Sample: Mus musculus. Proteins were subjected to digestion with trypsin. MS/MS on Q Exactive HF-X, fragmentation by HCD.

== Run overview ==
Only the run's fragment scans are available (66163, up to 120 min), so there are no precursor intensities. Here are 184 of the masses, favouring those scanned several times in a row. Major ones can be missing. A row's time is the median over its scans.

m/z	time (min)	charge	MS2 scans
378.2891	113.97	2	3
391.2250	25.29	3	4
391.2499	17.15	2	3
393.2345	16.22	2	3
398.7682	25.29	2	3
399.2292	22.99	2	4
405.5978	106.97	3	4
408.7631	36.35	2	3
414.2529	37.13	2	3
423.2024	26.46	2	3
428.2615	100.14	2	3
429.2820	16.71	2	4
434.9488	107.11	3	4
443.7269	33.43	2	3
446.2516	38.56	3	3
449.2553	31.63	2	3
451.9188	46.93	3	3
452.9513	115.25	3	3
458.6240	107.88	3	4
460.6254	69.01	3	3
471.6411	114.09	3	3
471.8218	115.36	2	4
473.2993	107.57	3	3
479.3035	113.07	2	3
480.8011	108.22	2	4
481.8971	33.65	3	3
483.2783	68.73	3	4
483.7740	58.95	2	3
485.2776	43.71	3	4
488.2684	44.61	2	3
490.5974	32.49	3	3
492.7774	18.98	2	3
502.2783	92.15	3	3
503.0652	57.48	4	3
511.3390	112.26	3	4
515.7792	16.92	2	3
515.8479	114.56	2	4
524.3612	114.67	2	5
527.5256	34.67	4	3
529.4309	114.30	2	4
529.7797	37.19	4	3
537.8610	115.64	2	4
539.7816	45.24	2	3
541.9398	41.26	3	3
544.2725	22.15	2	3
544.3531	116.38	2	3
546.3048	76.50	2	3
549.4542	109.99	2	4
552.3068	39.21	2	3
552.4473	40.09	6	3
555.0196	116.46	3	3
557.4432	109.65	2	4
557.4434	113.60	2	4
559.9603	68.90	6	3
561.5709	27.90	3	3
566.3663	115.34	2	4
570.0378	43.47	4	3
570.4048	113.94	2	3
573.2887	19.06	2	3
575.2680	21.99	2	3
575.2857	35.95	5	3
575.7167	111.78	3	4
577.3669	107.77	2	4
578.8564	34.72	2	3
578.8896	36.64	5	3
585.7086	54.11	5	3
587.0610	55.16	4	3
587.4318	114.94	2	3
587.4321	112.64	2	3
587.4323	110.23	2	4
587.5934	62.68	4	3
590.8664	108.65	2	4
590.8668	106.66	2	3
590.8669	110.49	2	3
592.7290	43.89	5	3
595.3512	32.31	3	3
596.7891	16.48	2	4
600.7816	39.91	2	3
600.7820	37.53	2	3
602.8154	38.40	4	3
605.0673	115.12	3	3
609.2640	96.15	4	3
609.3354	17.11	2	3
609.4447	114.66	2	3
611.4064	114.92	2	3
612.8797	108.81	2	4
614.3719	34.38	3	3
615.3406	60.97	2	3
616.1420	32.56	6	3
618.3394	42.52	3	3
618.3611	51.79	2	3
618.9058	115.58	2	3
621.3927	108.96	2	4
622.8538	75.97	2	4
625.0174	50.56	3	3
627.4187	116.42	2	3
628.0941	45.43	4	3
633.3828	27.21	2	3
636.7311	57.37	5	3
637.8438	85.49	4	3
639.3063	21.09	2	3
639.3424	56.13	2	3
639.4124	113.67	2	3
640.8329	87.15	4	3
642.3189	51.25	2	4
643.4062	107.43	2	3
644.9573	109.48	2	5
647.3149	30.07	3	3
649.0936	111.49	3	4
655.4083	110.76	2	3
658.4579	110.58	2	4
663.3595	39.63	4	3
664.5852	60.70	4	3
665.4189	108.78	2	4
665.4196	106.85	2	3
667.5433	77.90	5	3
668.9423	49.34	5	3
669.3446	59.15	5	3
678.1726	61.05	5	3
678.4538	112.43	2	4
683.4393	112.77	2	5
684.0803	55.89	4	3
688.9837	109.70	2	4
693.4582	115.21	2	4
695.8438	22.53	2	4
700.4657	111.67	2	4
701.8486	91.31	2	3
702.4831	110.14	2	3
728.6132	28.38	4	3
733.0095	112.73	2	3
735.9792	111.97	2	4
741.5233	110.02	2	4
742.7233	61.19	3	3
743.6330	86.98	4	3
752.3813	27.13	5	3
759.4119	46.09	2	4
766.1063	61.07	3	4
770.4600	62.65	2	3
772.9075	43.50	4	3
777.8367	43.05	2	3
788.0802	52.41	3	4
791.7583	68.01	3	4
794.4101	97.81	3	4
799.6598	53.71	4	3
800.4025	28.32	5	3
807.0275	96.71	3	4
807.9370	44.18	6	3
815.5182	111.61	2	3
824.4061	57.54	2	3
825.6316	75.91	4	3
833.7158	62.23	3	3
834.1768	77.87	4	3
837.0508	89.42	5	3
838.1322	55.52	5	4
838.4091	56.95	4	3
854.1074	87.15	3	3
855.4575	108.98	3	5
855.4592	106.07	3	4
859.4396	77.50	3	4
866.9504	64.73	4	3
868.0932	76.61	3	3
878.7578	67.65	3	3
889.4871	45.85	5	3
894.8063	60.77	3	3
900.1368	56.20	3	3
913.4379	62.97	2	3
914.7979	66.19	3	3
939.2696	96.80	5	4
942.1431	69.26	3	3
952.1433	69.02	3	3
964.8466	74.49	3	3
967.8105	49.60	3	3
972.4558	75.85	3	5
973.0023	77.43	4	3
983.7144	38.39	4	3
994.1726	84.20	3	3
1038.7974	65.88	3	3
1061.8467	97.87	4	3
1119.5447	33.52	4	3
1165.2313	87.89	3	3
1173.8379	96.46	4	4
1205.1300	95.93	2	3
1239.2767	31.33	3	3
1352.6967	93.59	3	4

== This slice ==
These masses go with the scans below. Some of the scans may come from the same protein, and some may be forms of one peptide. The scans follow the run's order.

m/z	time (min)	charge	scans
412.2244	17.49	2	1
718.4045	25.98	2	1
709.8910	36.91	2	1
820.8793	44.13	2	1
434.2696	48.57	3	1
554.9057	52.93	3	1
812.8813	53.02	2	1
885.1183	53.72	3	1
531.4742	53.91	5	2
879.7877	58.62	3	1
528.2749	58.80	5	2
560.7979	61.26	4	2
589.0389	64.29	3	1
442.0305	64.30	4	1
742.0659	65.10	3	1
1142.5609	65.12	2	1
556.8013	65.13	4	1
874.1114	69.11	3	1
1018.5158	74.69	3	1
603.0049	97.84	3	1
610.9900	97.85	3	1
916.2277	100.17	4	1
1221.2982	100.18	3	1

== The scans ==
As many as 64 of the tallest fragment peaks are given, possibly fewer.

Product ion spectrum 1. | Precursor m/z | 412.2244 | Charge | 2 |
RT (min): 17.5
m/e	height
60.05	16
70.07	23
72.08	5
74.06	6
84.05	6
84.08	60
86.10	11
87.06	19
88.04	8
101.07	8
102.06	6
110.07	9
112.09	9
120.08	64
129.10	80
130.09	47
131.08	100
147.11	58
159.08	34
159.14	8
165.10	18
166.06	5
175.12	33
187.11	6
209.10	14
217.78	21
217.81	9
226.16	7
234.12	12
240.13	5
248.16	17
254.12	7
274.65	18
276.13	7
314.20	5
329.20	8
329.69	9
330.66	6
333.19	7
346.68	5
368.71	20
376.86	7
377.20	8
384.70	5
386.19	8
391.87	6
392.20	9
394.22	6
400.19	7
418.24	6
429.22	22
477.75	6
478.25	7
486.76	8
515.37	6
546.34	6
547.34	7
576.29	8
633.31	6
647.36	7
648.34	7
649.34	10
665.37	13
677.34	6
Shortlist: {"SANRFTK": "95%"}
Assigned peaks:
147.11	y1
248.16	y2
665.37	y5
333.19	y5²⁺
368.71	y6²⁺
159.08	b2
429.22	b4
576.29	b5
677.34	b6
129.10	y1-H2O
130.09	y1-NH3
647.36	y5-H2O
648.34	y5-NH3
330.66	b6-NH3²⁺
60.05	a1
131.08	a2
649.34	a6
74.06	Imm-T
84.08	Imm-K-NH3
87.06	Imm-N
112.09	Imm-R-NH3
120.08	Imm-F

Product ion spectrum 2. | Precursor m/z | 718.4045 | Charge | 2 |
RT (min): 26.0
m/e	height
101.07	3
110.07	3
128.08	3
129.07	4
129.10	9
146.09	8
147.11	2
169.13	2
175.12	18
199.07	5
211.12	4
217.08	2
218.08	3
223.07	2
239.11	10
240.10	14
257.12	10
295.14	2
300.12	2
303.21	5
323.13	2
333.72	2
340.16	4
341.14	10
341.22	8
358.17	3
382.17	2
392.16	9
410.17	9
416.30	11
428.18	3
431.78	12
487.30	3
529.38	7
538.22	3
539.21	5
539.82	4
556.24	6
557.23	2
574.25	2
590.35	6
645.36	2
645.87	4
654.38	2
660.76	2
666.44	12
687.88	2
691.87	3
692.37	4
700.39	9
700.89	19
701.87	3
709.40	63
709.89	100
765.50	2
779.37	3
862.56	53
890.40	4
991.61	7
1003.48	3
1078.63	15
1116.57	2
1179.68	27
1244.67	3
Shortlist: {"QQTSEPVHILKR": "99%"}
Assigned peaks:
175.12	y1
303.21	y2
416.30	y3
529.38	y4
666.44	y5
765.50	y6
862.56	y7
431.78	y7²⁺
991.61	y8
1078.63	y9
539.82	y9²⁺
1179.68	y10
590.35	y10²⁺
654.38	y11²⁺
257.12	b2
358.17	b3
574.25	b5
487.30	y8-H2O²⁺
645.36	y11-H2O²⁺
645.87	y11-NH3²⁺
239.11	b2-H2O
240.10	b2-NH3
340.16	b3-H2O
341.14	b3-NH3
428.18	b4-NH3
556.24	b5-H2O
557.23	b5-NH3
890.40	b8-NH3
1003.48	b9-NH3
1116.57	b10-NH3
1244.67	b11-NH3
101.07	a1
709.40	prec-H2O²⁺
709.89	prec-NH3²⁺
199.07	int SE-H2O
217.08	int SE
110.07	Imm-H

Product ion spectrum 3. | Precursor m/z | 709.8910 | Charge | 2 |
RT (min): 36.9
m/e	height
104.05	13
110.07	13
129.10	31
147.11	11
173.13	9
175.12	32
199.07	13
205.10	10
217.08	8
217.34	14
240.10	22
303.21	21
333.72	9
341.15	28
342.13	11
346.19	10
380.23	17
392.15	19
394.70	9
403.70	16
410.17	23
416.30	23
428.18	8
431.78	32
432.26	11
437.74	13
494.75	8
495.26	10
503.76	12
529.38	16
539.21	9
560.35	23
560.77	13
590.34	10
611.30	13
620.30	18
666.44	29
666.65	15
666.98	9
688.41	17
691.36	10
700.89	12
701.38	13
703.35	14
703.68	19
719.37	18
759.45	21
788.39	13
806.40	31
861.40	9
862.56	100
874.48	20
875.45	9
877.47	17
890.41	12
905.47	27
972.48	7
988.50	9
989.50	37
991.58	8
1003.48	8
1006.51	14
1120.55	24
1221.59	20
Compared with scan 2, this peptide measures about 17.03 Da lighter. Shared peaks include scan 2's y1, y2, y3, y4, y5, y7, y7²⁺ and y10²⁺. Shifted by that mass: that scan's b2 to 240.10, b3 to 341.15.
Shortlist: {"[-17.0265]-QQTSEPVHILKR": "99%"}
Assigned peaks:
175.12	y1
303.21	y2
416.30	y3
529.38	y4
666.44	y5
862.56	y7
431.78	y7²⁺
590.34	y10²⁺
240.10	b2
341.15	b3
428.18	b4
890.41	b8
1003.48	b9
410.17	b4-H2O
539.21	b5-H2O
700.89	prec-H2O²⁺
701.38	prec-NH3²⁺
560.35	int PVHIL
110.07	Imm-H

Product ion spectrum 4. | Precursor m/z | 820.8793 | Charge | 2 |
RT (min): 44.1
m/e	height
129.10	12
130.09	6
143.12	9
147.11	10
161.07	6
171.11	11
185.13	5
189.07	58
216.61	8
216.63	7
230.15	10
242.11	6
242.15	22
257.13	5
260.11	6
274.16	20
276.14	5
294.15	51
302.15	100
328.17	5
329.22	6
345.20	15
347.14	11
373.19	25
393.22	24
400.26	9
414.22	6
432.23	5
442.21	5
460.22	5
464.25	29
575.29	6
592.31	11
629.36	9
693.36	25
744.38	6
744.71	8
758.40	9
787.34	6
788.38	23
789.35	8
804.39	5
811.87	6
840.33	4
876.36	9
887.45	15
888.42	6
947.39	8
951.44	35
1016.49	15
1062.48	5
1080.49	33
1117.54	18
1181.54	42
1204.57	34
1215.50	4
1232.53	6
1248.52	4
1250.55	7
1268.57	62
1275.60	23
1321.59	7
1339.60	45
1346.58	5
Shortlist: {"MGIASTEEETQAVM[+15.9949]K": "99%"}
Assigned peaks:
147.11	y1
294.15	y2
393.22	y3
464.25	y4
592.31	y5
693.36	y6
951.44	y8
1080.49	y9
1181.54	y10
1268.57	y11
1339.60	y12
189.07	b2
302.15	b3
373.19	b4
460.22	b5
129.10	y1-H2O
130.09	y1-NH3
230.15	y2-CH4SO
276.14	y2-H2O
329.22	y3-CH4SO
400.26	y4-CH4SO
575.29	y5-NH3
629.36	y6-CH4SO
758.40	y7-CH4SO
804.39	y7-H2O
887.45	y8-CH4SO
1016.49	y9-CH4SO
1062.48	y9-H2O
1117.54	y10-CH4SO
1204.57	y11-CH4SO
1250.55	y11-H2O
1275.60	y12-CH4SO
1321.59	y12-H2O
442.21	b5-H2O
161.07	a2
274.16	a3
345.20	a4
432.23	a5
811.87	prec-H2O²⁺
143.12	int GI-CO
171.11	int GI
185.13	int IA
242.15	int GIA

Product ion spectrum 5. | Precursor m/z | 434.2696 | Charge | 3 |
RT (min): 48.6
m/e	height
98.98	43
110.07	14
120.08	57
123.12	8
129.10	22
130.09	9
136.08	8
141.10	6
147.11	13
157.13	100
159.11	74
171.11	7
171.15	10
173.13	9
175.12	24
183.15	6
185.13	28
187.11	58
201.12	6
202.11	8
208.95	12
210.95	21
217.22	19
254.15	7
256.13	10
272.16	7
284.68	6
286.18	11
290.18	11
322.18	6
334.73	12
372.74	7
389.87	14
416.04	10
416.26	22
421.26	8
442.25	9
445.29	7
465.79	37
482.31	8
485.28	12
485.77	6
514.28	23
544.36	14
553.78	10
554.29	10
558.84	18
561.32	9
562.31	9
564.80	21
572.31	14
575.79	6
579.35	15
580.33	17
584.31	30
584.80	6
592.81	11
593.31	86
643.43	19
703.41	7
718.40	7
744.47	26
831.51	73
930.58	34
Shortlist: {"ALSVVSTVVRAAK": "99%"}
Assigned peaks:
147.11	y1
445.29	y4
544.36	y5
643.43	y6
744.47	y7
372.74	y7²⁺
831.51	y8
416.26	y8²⁺
930.58	y9
465.79	y9²⁺
558.84	y11²⁺
185.13	b2
272.16	b3
129.10	y1-H2O
130.09	y1-NH3
201.12	y2-NH3
254.15	b3-H2O
157.13	a2
286.18	int SVV

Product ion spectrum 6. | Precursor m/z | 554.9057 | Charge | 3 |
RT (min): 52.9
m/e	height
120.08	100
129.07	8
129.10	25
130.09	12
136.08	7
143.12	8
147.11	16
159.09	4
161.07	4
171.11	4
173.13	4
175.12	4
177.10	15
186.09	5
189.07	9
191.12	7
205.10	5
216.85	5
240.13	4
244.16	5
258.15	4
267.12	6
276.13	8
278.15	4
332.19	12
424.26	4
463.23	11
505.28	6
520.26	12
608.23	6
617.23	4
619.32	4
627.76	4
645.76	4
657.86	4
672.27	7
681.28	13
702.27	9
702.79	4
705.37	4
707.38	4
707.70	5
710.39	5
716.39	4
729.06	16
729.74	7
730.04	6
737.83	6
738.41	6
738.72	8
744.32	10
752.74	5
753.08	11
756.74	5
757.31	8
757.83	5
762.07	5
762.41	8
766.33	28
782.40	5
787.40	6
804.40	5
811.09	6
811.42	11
Shortlist: {"MGIASTEEETQAVMK and a calcium ion in place of two protons (+37.947 Da), position not fixed by the fragments": "40%"}
Assigned peaks:
147.11	y1
278.15	y2
645.76	y11²⁺
681.28	y12²⁺
737.83	y13²⁺
766.33	y14²⁺
189.07	b2
129.10	y1-H2O
130.09	y1-NH3
672.27	y12-H2O²⁺
757.83	y14-NH3²⁺
161.07	a2

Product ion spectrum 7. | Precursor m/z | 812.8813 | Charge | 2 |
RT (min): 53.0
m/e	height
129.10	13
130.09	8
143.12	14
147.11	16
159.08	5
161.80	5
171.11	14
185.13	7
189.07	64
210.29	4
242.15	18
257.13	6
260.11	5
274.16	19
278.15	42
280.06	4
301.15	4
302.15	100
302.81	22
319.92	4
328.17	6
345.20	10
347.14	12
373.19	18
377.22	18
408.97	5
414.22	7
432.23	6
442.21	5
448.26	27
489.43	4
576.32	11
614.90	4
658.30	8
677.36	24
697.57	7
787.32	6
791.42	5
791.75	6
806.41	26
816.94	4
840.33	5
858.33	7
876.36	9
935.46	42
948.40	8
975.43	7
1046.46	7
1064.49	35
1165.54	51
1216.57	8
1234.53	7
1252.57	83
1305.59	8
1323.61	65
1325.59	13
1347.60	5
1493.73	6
Against scan 4, this peptide measures about 16.00 Da lighter. The peaks in common include that scan's b2, b3, b4 and y1. Moved by the same mass: that scan's y2 to 278.15, y3 to 377.22, y4 to 448.26, y5 to 576.32, y6 to 677.36.
Shortlist: {"MGIASTEEETQAVMK": "99%"}
Assigned peaks:
147.11	y1
278.15	y2
377.22	y3
448.26	y4
576.32	y5
677.36	y6
806.41	y7
935.46	y8
1064.49	y9
1165.54	y10
1252.57	y11
1323.61	y12
1493.73	y14
189.07	b2
302.15	b3
373.19	b4
948.40	b9
1347.60	b13
129.10	y1-H2O
130.09	y1-NH3
1305.59	y12-H2O
442.21	b5-H2O
274.16	a3
345.20	a4
143.12	int GI-CO
159.08	int AS
171.11	int GI
185.13	int IA
242.15	int GIA
301.15	int TQA

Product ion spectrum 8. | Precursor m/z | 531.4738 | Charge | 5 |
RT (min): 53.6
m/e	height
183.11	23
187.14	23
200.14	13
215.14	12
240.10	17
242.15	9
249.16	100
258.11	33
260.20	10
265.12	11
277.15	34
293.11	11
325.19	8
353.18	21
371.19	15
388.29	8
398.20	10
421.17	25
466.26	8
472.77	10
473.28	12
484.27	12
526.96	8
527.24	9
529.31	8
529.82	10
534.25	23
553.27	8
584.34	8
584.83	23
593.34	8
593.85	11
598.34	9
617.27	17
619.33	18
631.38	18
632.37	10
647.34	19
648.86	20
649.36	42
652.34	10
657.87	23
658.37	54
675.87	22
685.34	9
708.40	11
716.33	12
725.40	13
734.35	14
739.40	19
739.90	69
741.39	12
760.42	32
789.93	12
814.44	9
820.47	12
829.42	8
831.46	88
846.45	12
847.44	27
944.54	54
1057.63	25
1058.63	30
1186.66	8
Shortlist: {"QVSTENDSTLVHRFPLLVGHM[+15.9949]EK": "60%"}
Assigned peaks:
617.27	y5
716.33	y6
829.42	y7
789.93	y13²⁺
526.96	y13³⁺
598.34	y15³⁺
553.27	y5-CH4SO
652.34	y6-CH4SO
398.20	b4-H2O
527.24	b5-H2O
200.14	a2
Likely co-fragmented peptide: LYEQILAENEKLK, charge 3, m/z 530.96; its peaks: y2 260.20, b2 277.15, y3 388.29, b4 534.25, b5 647.34, b6 760.42, b7 831.46, y8 944.54, y9 1057.63

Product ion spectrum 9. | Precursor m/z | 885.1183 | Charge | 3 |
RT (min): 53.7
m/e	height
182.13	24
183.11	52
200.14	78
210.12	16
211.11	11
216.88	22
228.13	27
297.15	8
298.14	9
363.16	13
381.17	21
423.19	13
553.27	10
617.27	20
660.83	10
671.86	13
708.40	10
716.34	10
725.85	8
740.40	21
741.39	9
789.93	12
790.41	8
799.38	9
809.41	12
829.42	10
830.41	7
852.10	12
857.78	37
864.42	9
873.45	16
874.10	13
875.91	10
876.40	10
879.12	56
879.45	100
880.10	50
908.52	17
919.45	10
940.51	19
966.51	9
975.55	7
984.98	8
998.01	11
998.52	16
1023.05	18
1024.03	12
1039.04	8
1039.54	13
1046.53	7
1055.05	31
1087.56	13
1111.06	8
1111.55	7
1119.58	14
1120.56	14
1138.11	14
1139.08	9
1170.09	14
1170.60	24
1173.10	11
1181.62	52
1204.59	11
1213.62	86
Shortlist: {"QVSTENDSTLVHRFPLLVGHM[+15.9949]EK": "99%"}
Assigned peaks:
423.19	y3
617.27	y5
716.34	y6
829.42	y7
1039.54	y9
671.86	y11²⁺
740.40	y12²⁺
789.93	y13²⁺
940.51	y16²⁺
998.01	y17²⁺
1055.05	y18²⁺
1119.58	y19²⁺
1170.09	y20²⁺
1213.62	y21²⁺
809.41	y21³⁺
228.13	b2
553.27	y5-CH4SO
708.40	y12-CH4SO²⁺
908.52	y16-CH4SO²⁺
1023.05	y18-CH4SO²⁺
1046.53	y18-NH3²⁺
1087.56	y19-CH4SO²⁺
1111.06	y19-NH3²⁺
1204.59	y21-H2O²⁺
210.12	b2-H2O
211.11	b2-NH3
297.15	b3-H2O
298.14	b3-NH3
725.85	b13-NH3²⁺
799.38	b14-NH3²⁺
1039.04	b19-NH3²⁺
200.14	a2
879.12	prec-H2O³⁺
879.45	prec-NH3³⁺

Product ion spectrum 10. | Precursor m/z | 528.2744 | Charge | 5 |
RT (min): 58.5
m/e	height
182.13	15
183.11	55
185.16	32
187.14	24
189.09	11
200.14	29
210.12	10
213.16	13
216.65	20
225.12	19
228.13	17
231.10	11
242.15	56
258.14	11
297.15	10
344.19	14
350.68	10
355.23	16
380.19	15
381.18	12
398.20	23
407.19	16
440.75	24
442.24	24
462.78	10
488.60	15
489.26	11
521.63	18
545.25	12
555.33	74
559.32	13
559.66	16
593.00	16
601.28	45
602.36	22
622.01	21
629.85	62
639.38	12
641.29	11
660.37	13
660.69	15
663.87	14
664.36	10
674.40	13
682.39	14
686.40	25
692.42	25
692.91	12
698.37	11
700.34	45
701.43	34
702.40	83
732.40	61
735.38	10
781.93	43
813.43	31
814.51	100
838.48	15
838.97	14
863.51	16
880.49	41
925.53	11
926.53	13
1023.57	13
Compared with scan 9, this peptide measures about 16.00 Da lighter. Shared peaks include scan 9's b2. Shifted by that mass: scan 9's y3 to 407.19, y5 to 601.28, y6 to 700.34, y7 to 813.43, y9 to 1023.57.
Shortlist: {"QVSTENDSTLVHRFPLLVGHMEK": "99%"}
Assigned peaks:
407.19	y3
601.28	y5
700.34	y6
350.68	y6²⁺
813.43	y7
926.53	y8
1023.57	y9
663.87	y11²⁺
732.40	y12²⁺
488.60	y12³⁺
781.93	y13²⁺
521.63	y13³⁺
838.48	y14²⁺
559.32	y14³⁺
593.00	y15³⁺
622.01	y16³⁺
660.37	y17³⁺
698.37	y18³⁺
228.13	b2
545.25	b5
258.14	y2-H2O
880.49	y15-NH3²⁺
210.12	b2-H2O
297.15	b3-H2O
398.20	b4-H2O
641.29	b6-H2O
200.14	a2
559.66	y14³⁺ M+1
Likely co-fragmented peptide: ARVDLFPTDIGLHK, charge 3, m/z 527.96; its peaks: b4 442.24, b5 555.33, y6 682.39, b6 702.40

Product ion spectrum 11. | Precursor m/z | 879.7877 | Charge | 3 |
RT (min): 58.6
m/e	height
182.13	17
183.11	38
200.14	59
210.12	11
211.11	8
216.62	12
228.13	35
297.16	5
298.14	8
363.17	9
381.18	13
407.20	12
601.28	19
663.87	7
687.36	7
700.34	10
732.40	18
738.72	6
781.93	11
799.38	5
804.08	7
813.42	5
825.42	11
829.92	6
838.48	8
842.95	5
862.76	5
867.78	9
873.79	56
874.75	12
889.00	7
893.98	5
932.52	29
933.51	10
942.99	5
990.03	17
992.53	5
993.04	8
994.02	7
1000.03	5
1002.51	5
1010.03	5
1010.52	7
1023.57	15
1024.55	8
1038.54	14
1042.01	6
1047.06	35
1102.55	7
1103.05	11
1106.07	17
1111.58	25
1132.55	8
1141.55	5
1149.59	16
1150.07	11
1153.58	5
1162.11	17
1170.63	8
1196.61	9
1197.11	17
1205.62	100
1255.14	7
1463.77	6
The same neutral mass as scan 10, in a different charge state and at about the same time. The peaks in common include scan 10's y5, y6, y7, y9, y11²⁺, y12²⁺, y13²⁺ and y14²⁺.
Shortlist: {"QVSTENDSTLVHRFPLLVGHMEK": "99%"}
Assigned peaks:
407.20	y3
601.28	y5
700.34	y6
813.42	y7
1023.57	y9
1170.63	y10
663.87	y11²⁺
1463.77	y12
732.40	y12²⁺
781.93	y13²⁺
838.48	y14²⁺
889.00	y15²⁺
932.52	y16²⁺
990.03	y17²⁺
1047.06	y18²⁺
1111.58	y19²⁺
1162.11	y20²⁺
1205.62	y21²⁺
804.08	y21³⁺
1255.14	y22²⁺
228.13	b2
1102.55	y19-H2O²⁺
1103.05	y19-NH3²⁺
1153.58	y20-NH3²⁺
1196.61	y21-H2O²⁺
1197.11	y21-NH3²⁺
210.12	b2-H2O
211.11	b2-NH3
297.16	b3-H2O
298.14	b3-NH3
799.38	b14-NH3²⁺
1010.03	b18-H2O²⁺
1010.52	b18-NH3²⁺
1038.54	b19-H2O²⁺
200.14	a2
873.79	prec-H2O³⁺

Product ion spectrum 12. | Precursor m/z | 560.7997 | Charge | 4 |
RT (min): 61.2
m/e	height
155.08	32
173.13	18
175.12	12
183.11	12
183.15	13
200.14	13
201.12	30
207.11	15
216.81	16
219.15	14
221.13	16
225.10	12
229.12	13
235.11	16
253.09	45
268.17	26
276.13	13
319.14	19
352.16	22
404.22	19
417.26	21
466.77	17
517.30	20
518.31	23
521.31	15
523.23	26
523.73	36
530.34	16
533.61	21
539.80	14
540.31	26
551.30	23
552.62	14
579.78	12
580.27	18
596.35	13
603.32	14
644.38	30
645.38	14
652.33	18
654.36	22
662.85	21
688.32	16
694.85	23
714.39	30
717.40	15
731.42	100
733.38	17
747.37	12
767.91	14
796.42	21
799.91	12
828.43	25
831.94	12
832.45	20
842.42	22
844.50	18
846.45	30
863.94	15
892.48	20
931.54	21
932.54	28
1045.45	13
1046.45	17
Shortlist: {"GPLVFAGPIFM[+15.9949]NHREQALAR": "90%"}
Assigned peaks:
175.12	y1
694.85	y11²⁺
799.91	y13²⁺
533.61	y13³⁺
828.43	y14²⁺
552.62	y14³⁺
863.94	y15²⁺
155.08	b2
268.17	b3
662.85	y11-CH4SO²⁺
796.42	y14-CH4SO²⁺
831.94	y15-CH4SO²⁺
832.45	y15-CH4SO²⁺ M+1

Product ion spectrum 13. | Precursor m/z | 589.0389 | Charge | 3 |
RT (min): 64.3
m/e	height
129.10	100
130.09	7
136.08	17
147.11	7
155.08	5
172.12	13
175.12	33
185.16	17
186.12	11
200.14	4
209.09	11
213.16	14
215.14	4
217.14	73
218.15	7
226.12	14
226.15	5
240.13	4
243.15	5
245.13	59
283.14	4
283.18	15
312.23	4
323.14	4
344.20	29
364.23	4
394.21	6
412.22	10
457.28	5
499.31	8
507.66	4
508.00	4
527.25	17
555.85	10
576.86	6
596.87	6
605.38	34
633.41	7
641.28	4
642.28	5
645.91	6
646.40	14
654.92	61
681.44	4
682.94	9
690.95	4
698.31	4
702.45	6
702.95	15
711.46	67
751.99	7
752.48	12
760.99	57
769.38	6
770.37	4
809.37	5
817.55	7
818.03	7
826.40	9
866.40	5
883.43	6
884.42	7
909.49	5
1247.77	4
Shortlist: {"MLVIVVLPVRNSLRR": "99%"}
Assigned peaks:
175.12	y1
499.31	y8²⁺
555.85	y9²⁺
605.38	y10²⁺
654.92	y11²⁺
711.46	y12²⁺
760.99	y13²⁺
507.66	y13³⁺
245.13	b2
344.20	b3
457.28	b4
596.87	y10-NH3²⁺
645.91	y11-H2O²⁺
646.40	y11-NH3²⁺
702.45	y12-H2O²⁺
702.95	y12-NH3²⁺
751.99	y13-H2O²⁺
752.48	y13-NH3²⁺
217.14	a2
185.16	int LV-CO
213.16	int LV
312.23	int VIV
508.00	y13³⁺ M+1

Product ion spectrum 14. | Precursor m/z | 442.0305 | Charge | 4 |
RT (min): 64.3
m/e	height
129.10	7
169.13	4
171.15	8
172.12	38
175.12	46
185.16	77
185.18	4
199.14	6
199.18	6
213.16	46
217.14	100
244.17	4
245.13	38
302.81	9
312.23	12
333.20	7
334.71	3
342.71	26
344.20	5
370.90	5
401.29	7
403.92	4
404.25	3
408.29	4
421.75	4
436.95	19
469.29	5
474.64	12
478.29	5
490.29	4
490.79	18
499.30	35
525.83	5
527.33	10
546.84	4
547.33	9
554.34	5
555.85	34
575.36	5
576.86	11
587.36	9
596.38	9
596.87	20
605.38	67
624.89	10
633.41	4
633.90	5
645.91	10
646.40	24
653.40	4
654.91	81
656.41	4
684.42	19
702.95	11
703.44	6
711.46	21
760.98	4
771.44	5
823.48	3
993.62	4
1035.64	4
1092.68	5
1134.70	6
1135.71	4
The same neutral mass as scan 13, in a different charge state and at about the same time. Recurring here: that scan's b3, y1, y8²⁺, y9²⁺, y10²⁺, y11²⁺, y12²⁺ and y13²⁺.
Shortlist: {"MLVIVVLPVRNSLRR": "99%"}
Assigned peaks:
175.12	y1
499.30	y8²⁺
333.20	y8³⁺
555.85	y9²⁺
370.90	y9³⁺
605.38	y10²⁺
403.92	y10³⁺
654.91	y11²⁺
436.95	y11³⁺
711.46	y12²⁺
474.64	y12³⁺
760.98	y13²⁺
245.13	b2
344.20	b3
490.79	y8-NH3²⁺
1092.68	y9-H2O
546.84	y9-H2O²⁺
547.33	y9-NH3²⁺
596.38	y10-H2O²⁺
596.87	y10-NH3²⁺
645.91	y11-H2O²⁺
646.40	y11-NH3²⁺
217.14	a2
171.15	int VV-CO
185.16	int LV-CO
199.14	int VV
213.16	int LV
312.23	int VIV

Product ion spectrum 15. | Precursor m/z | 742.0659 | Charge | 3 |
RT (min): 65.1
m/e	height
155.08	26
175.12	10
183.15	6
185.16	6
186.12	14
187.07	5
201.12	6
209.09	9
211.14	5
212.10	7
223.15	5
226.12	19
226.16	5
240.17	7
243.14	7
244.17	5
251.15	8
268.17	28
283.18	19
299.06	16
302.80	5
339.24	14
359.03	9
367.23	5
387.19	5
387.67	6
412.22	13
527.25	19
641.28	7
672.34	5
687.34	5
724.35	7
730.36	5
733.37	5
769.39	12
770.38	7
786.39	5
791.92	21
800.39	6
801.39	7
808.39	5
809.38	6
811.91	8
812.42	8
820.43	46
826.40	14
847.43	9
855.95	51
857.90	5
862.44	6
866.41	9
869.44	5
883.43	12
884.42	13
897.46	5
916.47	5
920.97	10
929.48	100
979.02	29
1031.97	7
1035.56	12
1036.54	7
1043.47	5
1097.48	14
Against scan 12, the neutral mass is about 15.99 Da lighter. Shared peaks include scan 12's b2, b3 and y1. Moved by the same mass, divided by the ion's charge: that scan's y13²⁺ to 791.92, y14²⁺ to 820.43, y15²⁺ to 855.95.
Shortlist: {"GPLVFAGPIFMNHREQALAR": "90%"}
Assigned peaks:
175.12	y1
791.92	y13²⁺
820.43	y14²⁺
855.95	y15²⁺
929.48	y16²⁺
979.02	y17²⁺
1035.56	y18²⁺
155.08	b2
268.17	b3
367.23	b4
811.91	y14-NH3²⁺
847.43	y15-NH3²⁺
920.97	y16-NH3²⁺
240.17	a3
339.24	a4
183.15	int PL-CO
211.14	int PL
226.12	int AGP

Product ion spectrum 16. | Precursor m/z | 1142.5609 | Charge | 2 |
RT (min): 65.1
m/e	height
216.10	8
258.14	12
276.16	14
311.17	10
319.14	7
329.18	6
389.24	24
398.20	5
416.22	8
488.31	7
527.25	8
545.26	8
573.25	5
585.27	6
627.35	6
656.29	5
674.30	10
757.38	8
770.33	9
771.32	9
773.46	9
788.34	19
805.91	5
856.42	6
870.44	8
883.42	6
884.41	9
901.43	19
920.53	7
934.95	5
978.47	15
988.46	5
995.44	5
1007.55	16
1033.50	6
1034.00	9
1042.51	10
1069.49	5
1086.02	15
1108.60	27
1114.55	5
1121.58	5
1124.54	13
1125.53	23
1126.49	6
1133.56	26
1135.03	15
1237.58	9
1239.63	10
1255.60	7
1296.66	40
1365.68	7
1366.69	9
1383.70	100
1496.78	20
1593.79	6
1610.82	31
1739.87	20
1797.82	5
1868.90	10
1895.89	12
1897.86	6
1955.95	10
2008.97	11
Shortlist: {"LSQSEENISGMTSFREVLEK": "99%"}
Assigned peaks:
276.16	y2
389.24	y3
488.31	y4
773.46	y6
920.53	y7
1007.55	y8
1108.60	y9
1239.63	y10
1296.66	y11
1383.70	y12
1496.78	y13
1610.82	y14
805.91	y14²⁺
1739.87	y15
870.44	y15²⁺
1868.90	y16
934.95	y16²⁺
1955.95	y17
978.47	y17²⁺
1042.51	y18²⁺
1086.02	y19²⁺
329.18	b3
416.22	b4
545.26	b5
674.30	b6
788.34	b7
901.43	b8
988.46	b9
1895.89	b17
2008.97	b18
1069.49	b19²⁺
258.14	y2-H2O
1365.68	y12-H2O
1366.69	y12-NH3
1593.79	y14-NH3
1033.50	y18-H2O²⁺
1034.00	y18-NH3²⁺
311.17	b3-H2O
398.20	b4-H2O
527.25	b5-H2O
656.29	b6-H2O
770.33	b7-H2O
771.32	b7-NH3
883.42	b8-H2O
884.41	b8-NH3
1133.56	prec-H2O²⁺
216.10	int SQ

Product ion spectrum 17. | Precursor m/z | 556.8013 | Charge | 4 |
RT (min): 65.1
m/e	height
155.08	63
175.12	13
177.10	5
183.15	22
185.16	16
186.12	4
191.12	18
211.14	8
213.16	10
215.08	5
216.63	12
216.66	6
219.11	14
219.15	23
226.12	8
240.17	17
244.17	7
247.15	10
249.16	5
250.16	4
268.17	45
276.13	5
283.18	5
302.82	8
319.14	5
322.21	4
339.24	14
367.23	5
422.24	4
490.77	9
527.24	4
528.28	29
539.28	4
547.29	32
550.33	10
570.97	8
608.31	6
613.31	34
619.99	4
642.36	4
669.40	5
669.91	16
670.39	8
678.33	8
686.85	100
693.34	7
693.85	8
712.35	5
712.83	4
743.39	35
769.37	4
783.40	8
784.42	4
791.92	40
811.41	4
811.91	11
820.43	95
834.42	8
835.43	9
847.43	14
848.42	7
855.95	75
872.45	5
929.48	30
Same neutral mass as scan 15, at another charge and at about the same time. Recurring here: scan 15's b2, b3, b4, y1, y13²⁺, y14²⁺, y15²⁺ and y16²⁺.
Shortlist: {"GPLVFAGPIFMNHREQALAR": "99%"}
Assigned peaks:
175.12	y1
422.24	y7²⁺
490.77	y8²⁺
613.31	y10²⁺
686.85	y11²⁺
743.39	y12²⁺
791.92	y13²⁺
528.28	y13³⁺
820.43	y14²⁺
547.29	y14³⁺
855.95	y15²⁺
570.97	y15³⁺
929.48	y16²⁺
619.99	y16³⁺
155.08	b2
268.17	b3
367.23	b4
642.36	b7
539.28	y9-NH3²⁺
678.33	y11-NH3²⁺
783.40	y13-NH3²⁺
811.91	y14-NH3²⁺
847.43	y15-NH3²⁺
250.16	b3-H2O
240.17	a3
339.24	a4
183.15	int PL-CO
185.16	int LV-CO
191.12	int FA-CO
211.14	int PL
213.16	int LV
219.11	int FA
219.15	int VF-CO
226.12	int AGP
247.15	int VF
276.13	int FAG

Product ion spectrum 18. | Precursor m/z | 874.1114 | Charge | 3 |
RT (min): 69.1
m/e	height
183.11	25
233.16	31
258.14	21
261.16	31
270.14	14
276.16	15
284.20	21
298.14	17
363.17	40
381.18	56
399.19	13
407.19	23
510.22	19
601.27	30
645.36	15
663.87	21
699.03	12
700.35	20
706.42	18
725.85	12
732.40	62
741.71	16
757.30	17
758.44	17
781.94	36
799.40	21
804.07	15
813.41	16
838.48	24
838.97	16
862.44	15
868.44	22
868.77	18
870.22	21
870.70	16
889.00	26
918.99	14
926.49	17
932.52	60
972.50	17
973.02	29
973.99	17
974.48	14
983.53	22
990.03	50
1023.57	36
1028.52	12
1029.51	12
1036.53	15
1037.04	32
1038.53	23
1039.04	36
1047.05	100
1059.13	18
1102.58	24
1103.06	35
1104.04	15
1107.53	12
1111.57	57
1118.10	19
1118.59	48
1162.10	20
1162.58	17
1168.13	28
Compared with scan 10, the neutral mass is about 17.02 Da lighter. Recurring here: scan 10's y3, y5, y6, y9, y11²⁺, y12²⁺, y13²⁺ and y14²⁺.
Shortlist: {"[-17.0265]-QVSTENDSTLVHRFPLLVGHMEK": "99%"}
Assigned peaks:
276.16	y2
407.19	y3
601.27	y5
700.35	y6
1023.57	y9
663.87	y11²⁺
732.40	y12²⁺
781.94	y13²⁺
838.48	y14²⁺
889.00	y15²⁺
932.52	y16²⁺
990.03	y17²⁺
1047.05	y18²⁺
1111.57	y19²⁺
1162.10	y20²⁺
298.14	b3
399.19	b4
757.30	b7
725.85	b13²⁺
1039.04	b19²⁺
258.14	y2-H2O
1038.53	y18-NH3²⁺
1103.06	y19-NH3²⁺
381.18	b4-H2O
510.22	b5-H2O
183.11	a2
270.14	a3
868.44	prec-NH3³⁺

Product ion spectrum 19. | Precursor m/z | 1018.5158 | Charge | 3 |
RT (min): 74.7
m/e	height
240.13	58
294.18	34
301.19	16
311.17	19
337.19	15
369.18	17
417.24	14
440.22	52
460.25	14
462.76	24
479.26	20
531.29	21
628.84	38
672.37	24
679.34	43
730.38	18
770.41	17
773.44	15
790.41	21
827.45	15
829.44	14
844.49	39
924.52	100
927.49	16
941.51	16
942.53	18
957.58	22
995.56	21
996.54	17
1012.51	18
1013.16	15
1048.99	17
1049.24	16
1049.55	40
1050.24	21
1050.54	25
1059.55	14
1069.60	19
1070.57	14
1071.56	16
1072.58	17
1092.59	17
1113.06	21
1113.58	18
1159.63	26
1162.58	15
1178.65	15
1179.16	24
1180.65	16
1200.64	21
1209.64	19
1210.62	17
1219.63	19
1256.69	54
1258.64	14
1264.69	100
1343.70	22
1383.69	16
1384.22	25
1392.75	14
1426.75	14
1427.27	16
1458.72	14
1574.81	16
Shortlist: {"WTSLELVKGTYTTDDSPSDIAEIRLDK": "90%"}
Assigned peaks:
773.44	y6
844.49	y7
957.58	y8
1159.63	y10
1256.69	y11
628.84	y11²⁺
1343.70	y12
672.37	y12²⁺
1458.72	y13
1113.06	y20²⁺
1162.58	y21²⁺
1383.69	y25²⁺
730.38	b6
829.44	b7
479.26	b8²⁺
1048.99	b19²⁺
827.45	y7-NH3
1210.62	y22-NH3²⁺
996.54	b9-H2O
1012.51	prec-H2O³⁺

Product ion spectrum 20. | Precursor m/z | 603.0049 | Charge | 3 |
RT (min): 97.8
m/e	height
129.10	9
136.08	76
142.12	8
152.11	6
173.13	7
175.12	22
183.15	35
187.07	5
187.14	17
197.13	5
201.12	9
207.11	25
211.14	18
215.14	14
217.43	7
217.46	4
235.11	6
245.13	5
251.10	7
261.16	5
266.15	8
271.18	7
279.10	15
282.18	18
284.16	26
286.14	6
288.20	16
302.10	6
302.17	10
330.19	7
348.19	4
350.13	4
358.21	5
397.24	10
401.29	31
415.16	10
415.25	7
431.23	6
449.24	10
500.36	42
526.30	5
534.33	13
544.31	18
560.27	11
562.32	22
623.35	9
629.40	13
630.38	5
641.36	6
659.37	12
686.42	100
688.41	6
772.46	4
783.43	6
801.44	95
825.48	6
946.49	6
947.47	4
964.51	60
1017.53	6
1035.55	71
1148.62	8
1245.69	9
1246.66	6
Shortlist: {"LTSLFPIAYDGEVLLR": "99%"}
Assigned peaks:
175.12	y1
288.20	y2
401.29	y3
500.36	y4
629.40	y5
686.42	y6
801.44	y7
964.51	y8
1035.55	y9
1245.69	y11
623.35	y11²⁺
215.14	b2
302.17	b3
415.25	b4
562.32	b5
659.37	b6
772.46	b7
271.18	y2-NH3
783.43	y7-H2O
946.49	y8-H2O
947.47	y8-NH3
1017.53	y9-H2O
197.13	b2-H2O
284.16	b3-H2O
397.24	b4-H2O
544.31	b5-H2O
641.36	b6-H2O
187.14	a2
534.33	a5
173.13	int SL-CO
183.15	int PI-CO
187.07	int GE
201.12	int SL
207.11	int AY-CO
211.14	int PI
235.11	int AY
245.13	int FP
251.10	int YD-CO
261.16	int LF
279.10	int YD
282.18	int PIA
286.14	int GEV
302.10	int DGE
348.19	int SLF
350.13	int AYD
358.21	int LFP
449.24	int TSLF
560.27	int PIAYD
136.08	Imm-Y

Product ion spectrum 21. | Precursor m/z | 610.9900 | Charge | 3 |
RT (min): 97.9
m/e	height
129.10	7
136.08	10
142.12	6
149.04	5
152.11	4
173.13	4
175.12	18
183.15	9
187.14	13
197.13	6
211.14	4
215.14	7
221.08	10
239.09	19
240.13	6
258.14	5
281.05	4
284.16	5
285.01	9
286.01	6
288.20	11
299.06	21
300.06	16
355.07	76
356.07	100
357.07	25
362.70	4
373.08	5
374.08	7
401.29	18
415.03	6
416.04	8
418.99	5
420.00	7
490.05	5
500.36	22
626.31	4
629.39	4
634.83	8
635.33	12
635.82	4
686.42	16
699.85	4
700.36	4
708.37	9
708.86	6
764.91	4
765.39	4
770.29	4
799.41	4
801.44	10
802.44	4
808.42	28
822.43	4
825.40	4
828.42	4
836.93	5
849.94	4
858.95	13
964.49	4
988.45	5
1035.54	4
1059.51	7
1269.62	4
Compared with scan 20, this peptide measures about 23.96 Da heavier. The peaks in common include scan 20's b2, y1, y2, y3, y4, y5 and y6. Moved by the same mass, divided by the ion's charge: scan 20's y7 to 825.40, y8 to 988.45, y9 to 1059.51, y11 to 1269.62, y11²⁺ to 635.33.
Shortlist: {"LTSLFPIAYDGEVLLR with an aluminium ion in place of three protons (+23.958 Da); the site is not settled": "90%"}
Assigned peaks:
175.12	y1
288.20	y2
401.29	y3
500.36	y4
629.39	y5
686.42	y6
825.40	y7
988.45	y8
1059.51	y9
1269.62	y11
635.33	y11²⁺
708.86	y12²⁺
765.39	y13²⁺
215.14	b2
626.31	y11-H2O²⁺
699.85	y12-H2O²⁺
700.36	y12-NH3²⁺
197.13	b2-H2O
284.16	b3-H2O
187.14	a2
136.08	Imm-Y

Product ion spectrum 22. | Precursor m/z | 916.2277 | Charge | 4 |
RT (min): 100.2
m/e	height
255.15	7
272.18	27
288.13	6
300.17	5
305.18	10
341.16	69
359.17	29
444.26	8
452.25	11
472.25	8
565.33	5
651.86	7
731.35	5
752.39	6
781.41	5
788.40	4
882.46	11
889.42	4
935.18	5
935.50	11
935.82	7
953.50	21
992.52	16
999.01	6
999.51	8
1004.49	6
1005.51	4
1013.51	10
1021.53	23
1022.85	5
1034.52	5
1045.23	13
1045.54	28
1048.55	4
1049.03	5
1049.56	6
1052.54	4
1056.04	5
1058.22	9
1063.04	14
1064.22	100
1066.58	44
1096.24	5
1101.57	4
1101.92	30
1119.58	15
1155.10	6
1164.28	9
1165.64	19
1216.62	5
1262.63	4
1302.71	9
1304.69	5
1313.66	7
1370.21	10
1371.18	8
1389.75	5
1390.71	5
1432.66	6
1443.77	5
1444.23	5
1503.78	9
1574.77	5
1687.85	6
Shortlist: {"ATWIGASGDQTFLRIDEALINSHVLATSEIFASK": "99%"}
Assigned peaks:
305.18	y3
452.25	y4
565.33	y5
781.41	y7
882.46	y8
953.50	y9
1066.58	y10
1165.64	y11
1302.71	y12
651.86	y12²⁺
1389.75	y13
1503.78	y14
752.39	y14²⁺
935.18	y25³⁺
992.52	y27³⁺
1021.53	y28³⁺
1045.23	y29³⁺
1064.22	y30³⁺
1101.92	y31³⁺
359.17	b3
472.25	b4
1390.71	b26²⁺
1048.55	y10-H2O
1049.56	y10-NH3
341.16	b3-H2O
444.26	a4
272.18	int WI-CO
288.13	int TW
300.17	int WI

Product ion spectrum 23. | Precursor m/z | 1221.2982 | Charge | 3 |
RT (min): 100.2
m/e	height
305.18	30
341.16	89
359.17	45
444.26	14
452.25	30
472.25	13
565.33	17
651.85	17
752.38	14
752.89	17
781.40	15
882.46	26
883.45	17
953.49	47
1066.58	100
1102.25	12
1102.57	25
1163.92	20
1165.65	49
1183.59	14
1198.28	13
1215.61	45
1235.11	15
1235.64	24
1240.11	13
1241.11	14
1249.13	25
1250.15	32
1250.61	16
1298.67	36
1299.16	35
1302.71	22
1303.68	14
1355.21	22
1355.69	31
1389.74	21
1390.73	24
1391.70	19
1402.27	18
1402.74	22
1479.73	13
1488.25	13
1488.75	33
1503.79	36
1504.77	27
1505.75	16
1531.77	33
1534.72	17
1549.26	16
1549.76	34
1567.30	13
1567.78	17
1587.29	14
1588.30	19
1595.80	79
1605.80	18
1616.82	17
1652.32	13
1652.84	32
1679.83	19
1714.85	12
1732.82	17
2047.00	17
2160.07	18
The same neutral mass as scan 22, at another charge and at about the same time. The peaks in common include that scan's y9, y10, y11, y12, y12²⁺, y13, y14 and y14²⁺.
Shortlist: {"ATWIGASGDQTFLRIDEALINSHVLATSEIFASK": "99%"}
Assigned peaks:
305.18	y3
452.25	y4
565.33	y5
781.40	y7
882.46	y8
953.49	y9
1066.58	y10
1165.65	y11
1302.71	y12
651.85	y12²⁺
1389.74	y13
1503.79	y14
752.38	y14²⁺
1402.27	y25²⁺
1488.25	y27²⁺
1531.77	y28²⁺
1567.30	y29²⁺
1595.80	y30²⁺
359.17	b3
472.25	b4
1504.77	b14
752.89	b14²⁺
1249.13	b23²⁺
1298.67	b24²⁺
1355.21	b25²⁺
1390.73	b26²⁺
1549.26	b29²⁺
1605.80	b30²⁺
1714.85	b32²⁺
1587.29	y30-NH3²⁺
341.16	b3-H2O
1240.11	b23-H2O²⁺
444.26	a4
1215.61	prec-NH3³⁺
1488.75	y27²⁺ M+1
1549.76	b29²⁺ M+1

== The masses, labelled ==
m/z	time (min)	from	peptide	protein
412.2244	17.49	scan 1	SANRFTK	Mycbp2
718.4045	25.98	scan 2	QQTSEPVHILKR	Mycbp2
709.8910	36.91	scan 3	[-17.0265]-QQTSEPVHILKR	Mycbp2
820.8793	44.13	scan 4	MGIASTEEETQAVM[+15.9949]K	Mycbp2
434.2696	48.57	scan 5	ALSVVSTVVRAAK	Mycbp2
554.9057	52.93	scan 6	MGIASTEEETQAVMK plus a calcium ion in place of two protons (+37.947 Da), site not determined (only a guess)	Mycbp2, if the peptide is right
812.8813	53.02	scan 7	MGIASTEEETQAVMK	Mycbp2
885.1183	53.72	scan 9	QVSTENDSTLVHRFPLLVGHM[+15.9949]EK	Mycbp2
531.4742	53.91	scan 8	QVSTENDSTLVHRFPLLVGHM[+15.9949]EK (uncertain)	Mycbp2, if the peptide is right
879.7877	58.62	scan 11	QVSTENDSTLVHRFPLLVGHMEK	Mycbp2
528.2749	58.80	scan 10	QVSTENDSTLVHRFPLLVGHMEK	Mycbp2
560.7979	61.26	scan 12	GPLVFAGPIFM[+15.9949]NHREQALAR	Mycbp2
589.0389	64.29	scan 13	MLVIVVLPVRNSLRR	Mycbp2
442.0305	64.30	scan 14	MLVIVVLPVRNSLRR	Mycbp2
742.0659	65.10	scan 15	GPLVFAGPIFMNHREQALAR	Mycbp2
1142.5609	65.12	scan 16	LSQSEENISGMTSFREVLEK	Mycbp2
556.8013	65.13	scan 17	GPLVFAGPIFMNHREQALAR	Mycbp2
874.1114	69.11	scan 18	[-17.0265]-QVSTENDSTLVHRFPLLVGHMEK	Mycbp2
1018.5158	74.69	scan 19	WTSLELVKGTYTTDDSPSDIAEIRLDK	Mycbp2
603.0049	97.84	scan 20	LTSLFPIAYDGEVLLR	Mycbp2
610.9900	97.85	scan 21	LTSLFPIAYDGEVLLR, carrying an aluminium ion in place of three protons (+23.958 Da) at an undetermined site	Mycbp2
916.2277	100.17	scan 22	ATWIGASGDQTFLRIDEALINSHVLATSEIFASK	Mycbp2
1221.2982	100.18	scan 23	ATWIGASGDQTFLRIDEALINSHVLATSEIFASK	Mycbp2

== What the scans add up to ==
- Scans 1, 2, 3, 4, 5, 7, 9, 10, 11, 12, 13, 14, 15, 16, 17, 18, 19, 20, 21, 22 and 23: 11 peptides of E3 ubiquitin-protein ligase MYCBP2 (Mycbp2, Q7TPH6). These scans cover residues 877-896, 1051-1084, 1210-1224, 1398-1409, 1599-1614, 1619-1676, 1721-1727, 1790-1816 and 1906-1918 of its 4749 residues. Scans 6 and 8 may belong here too.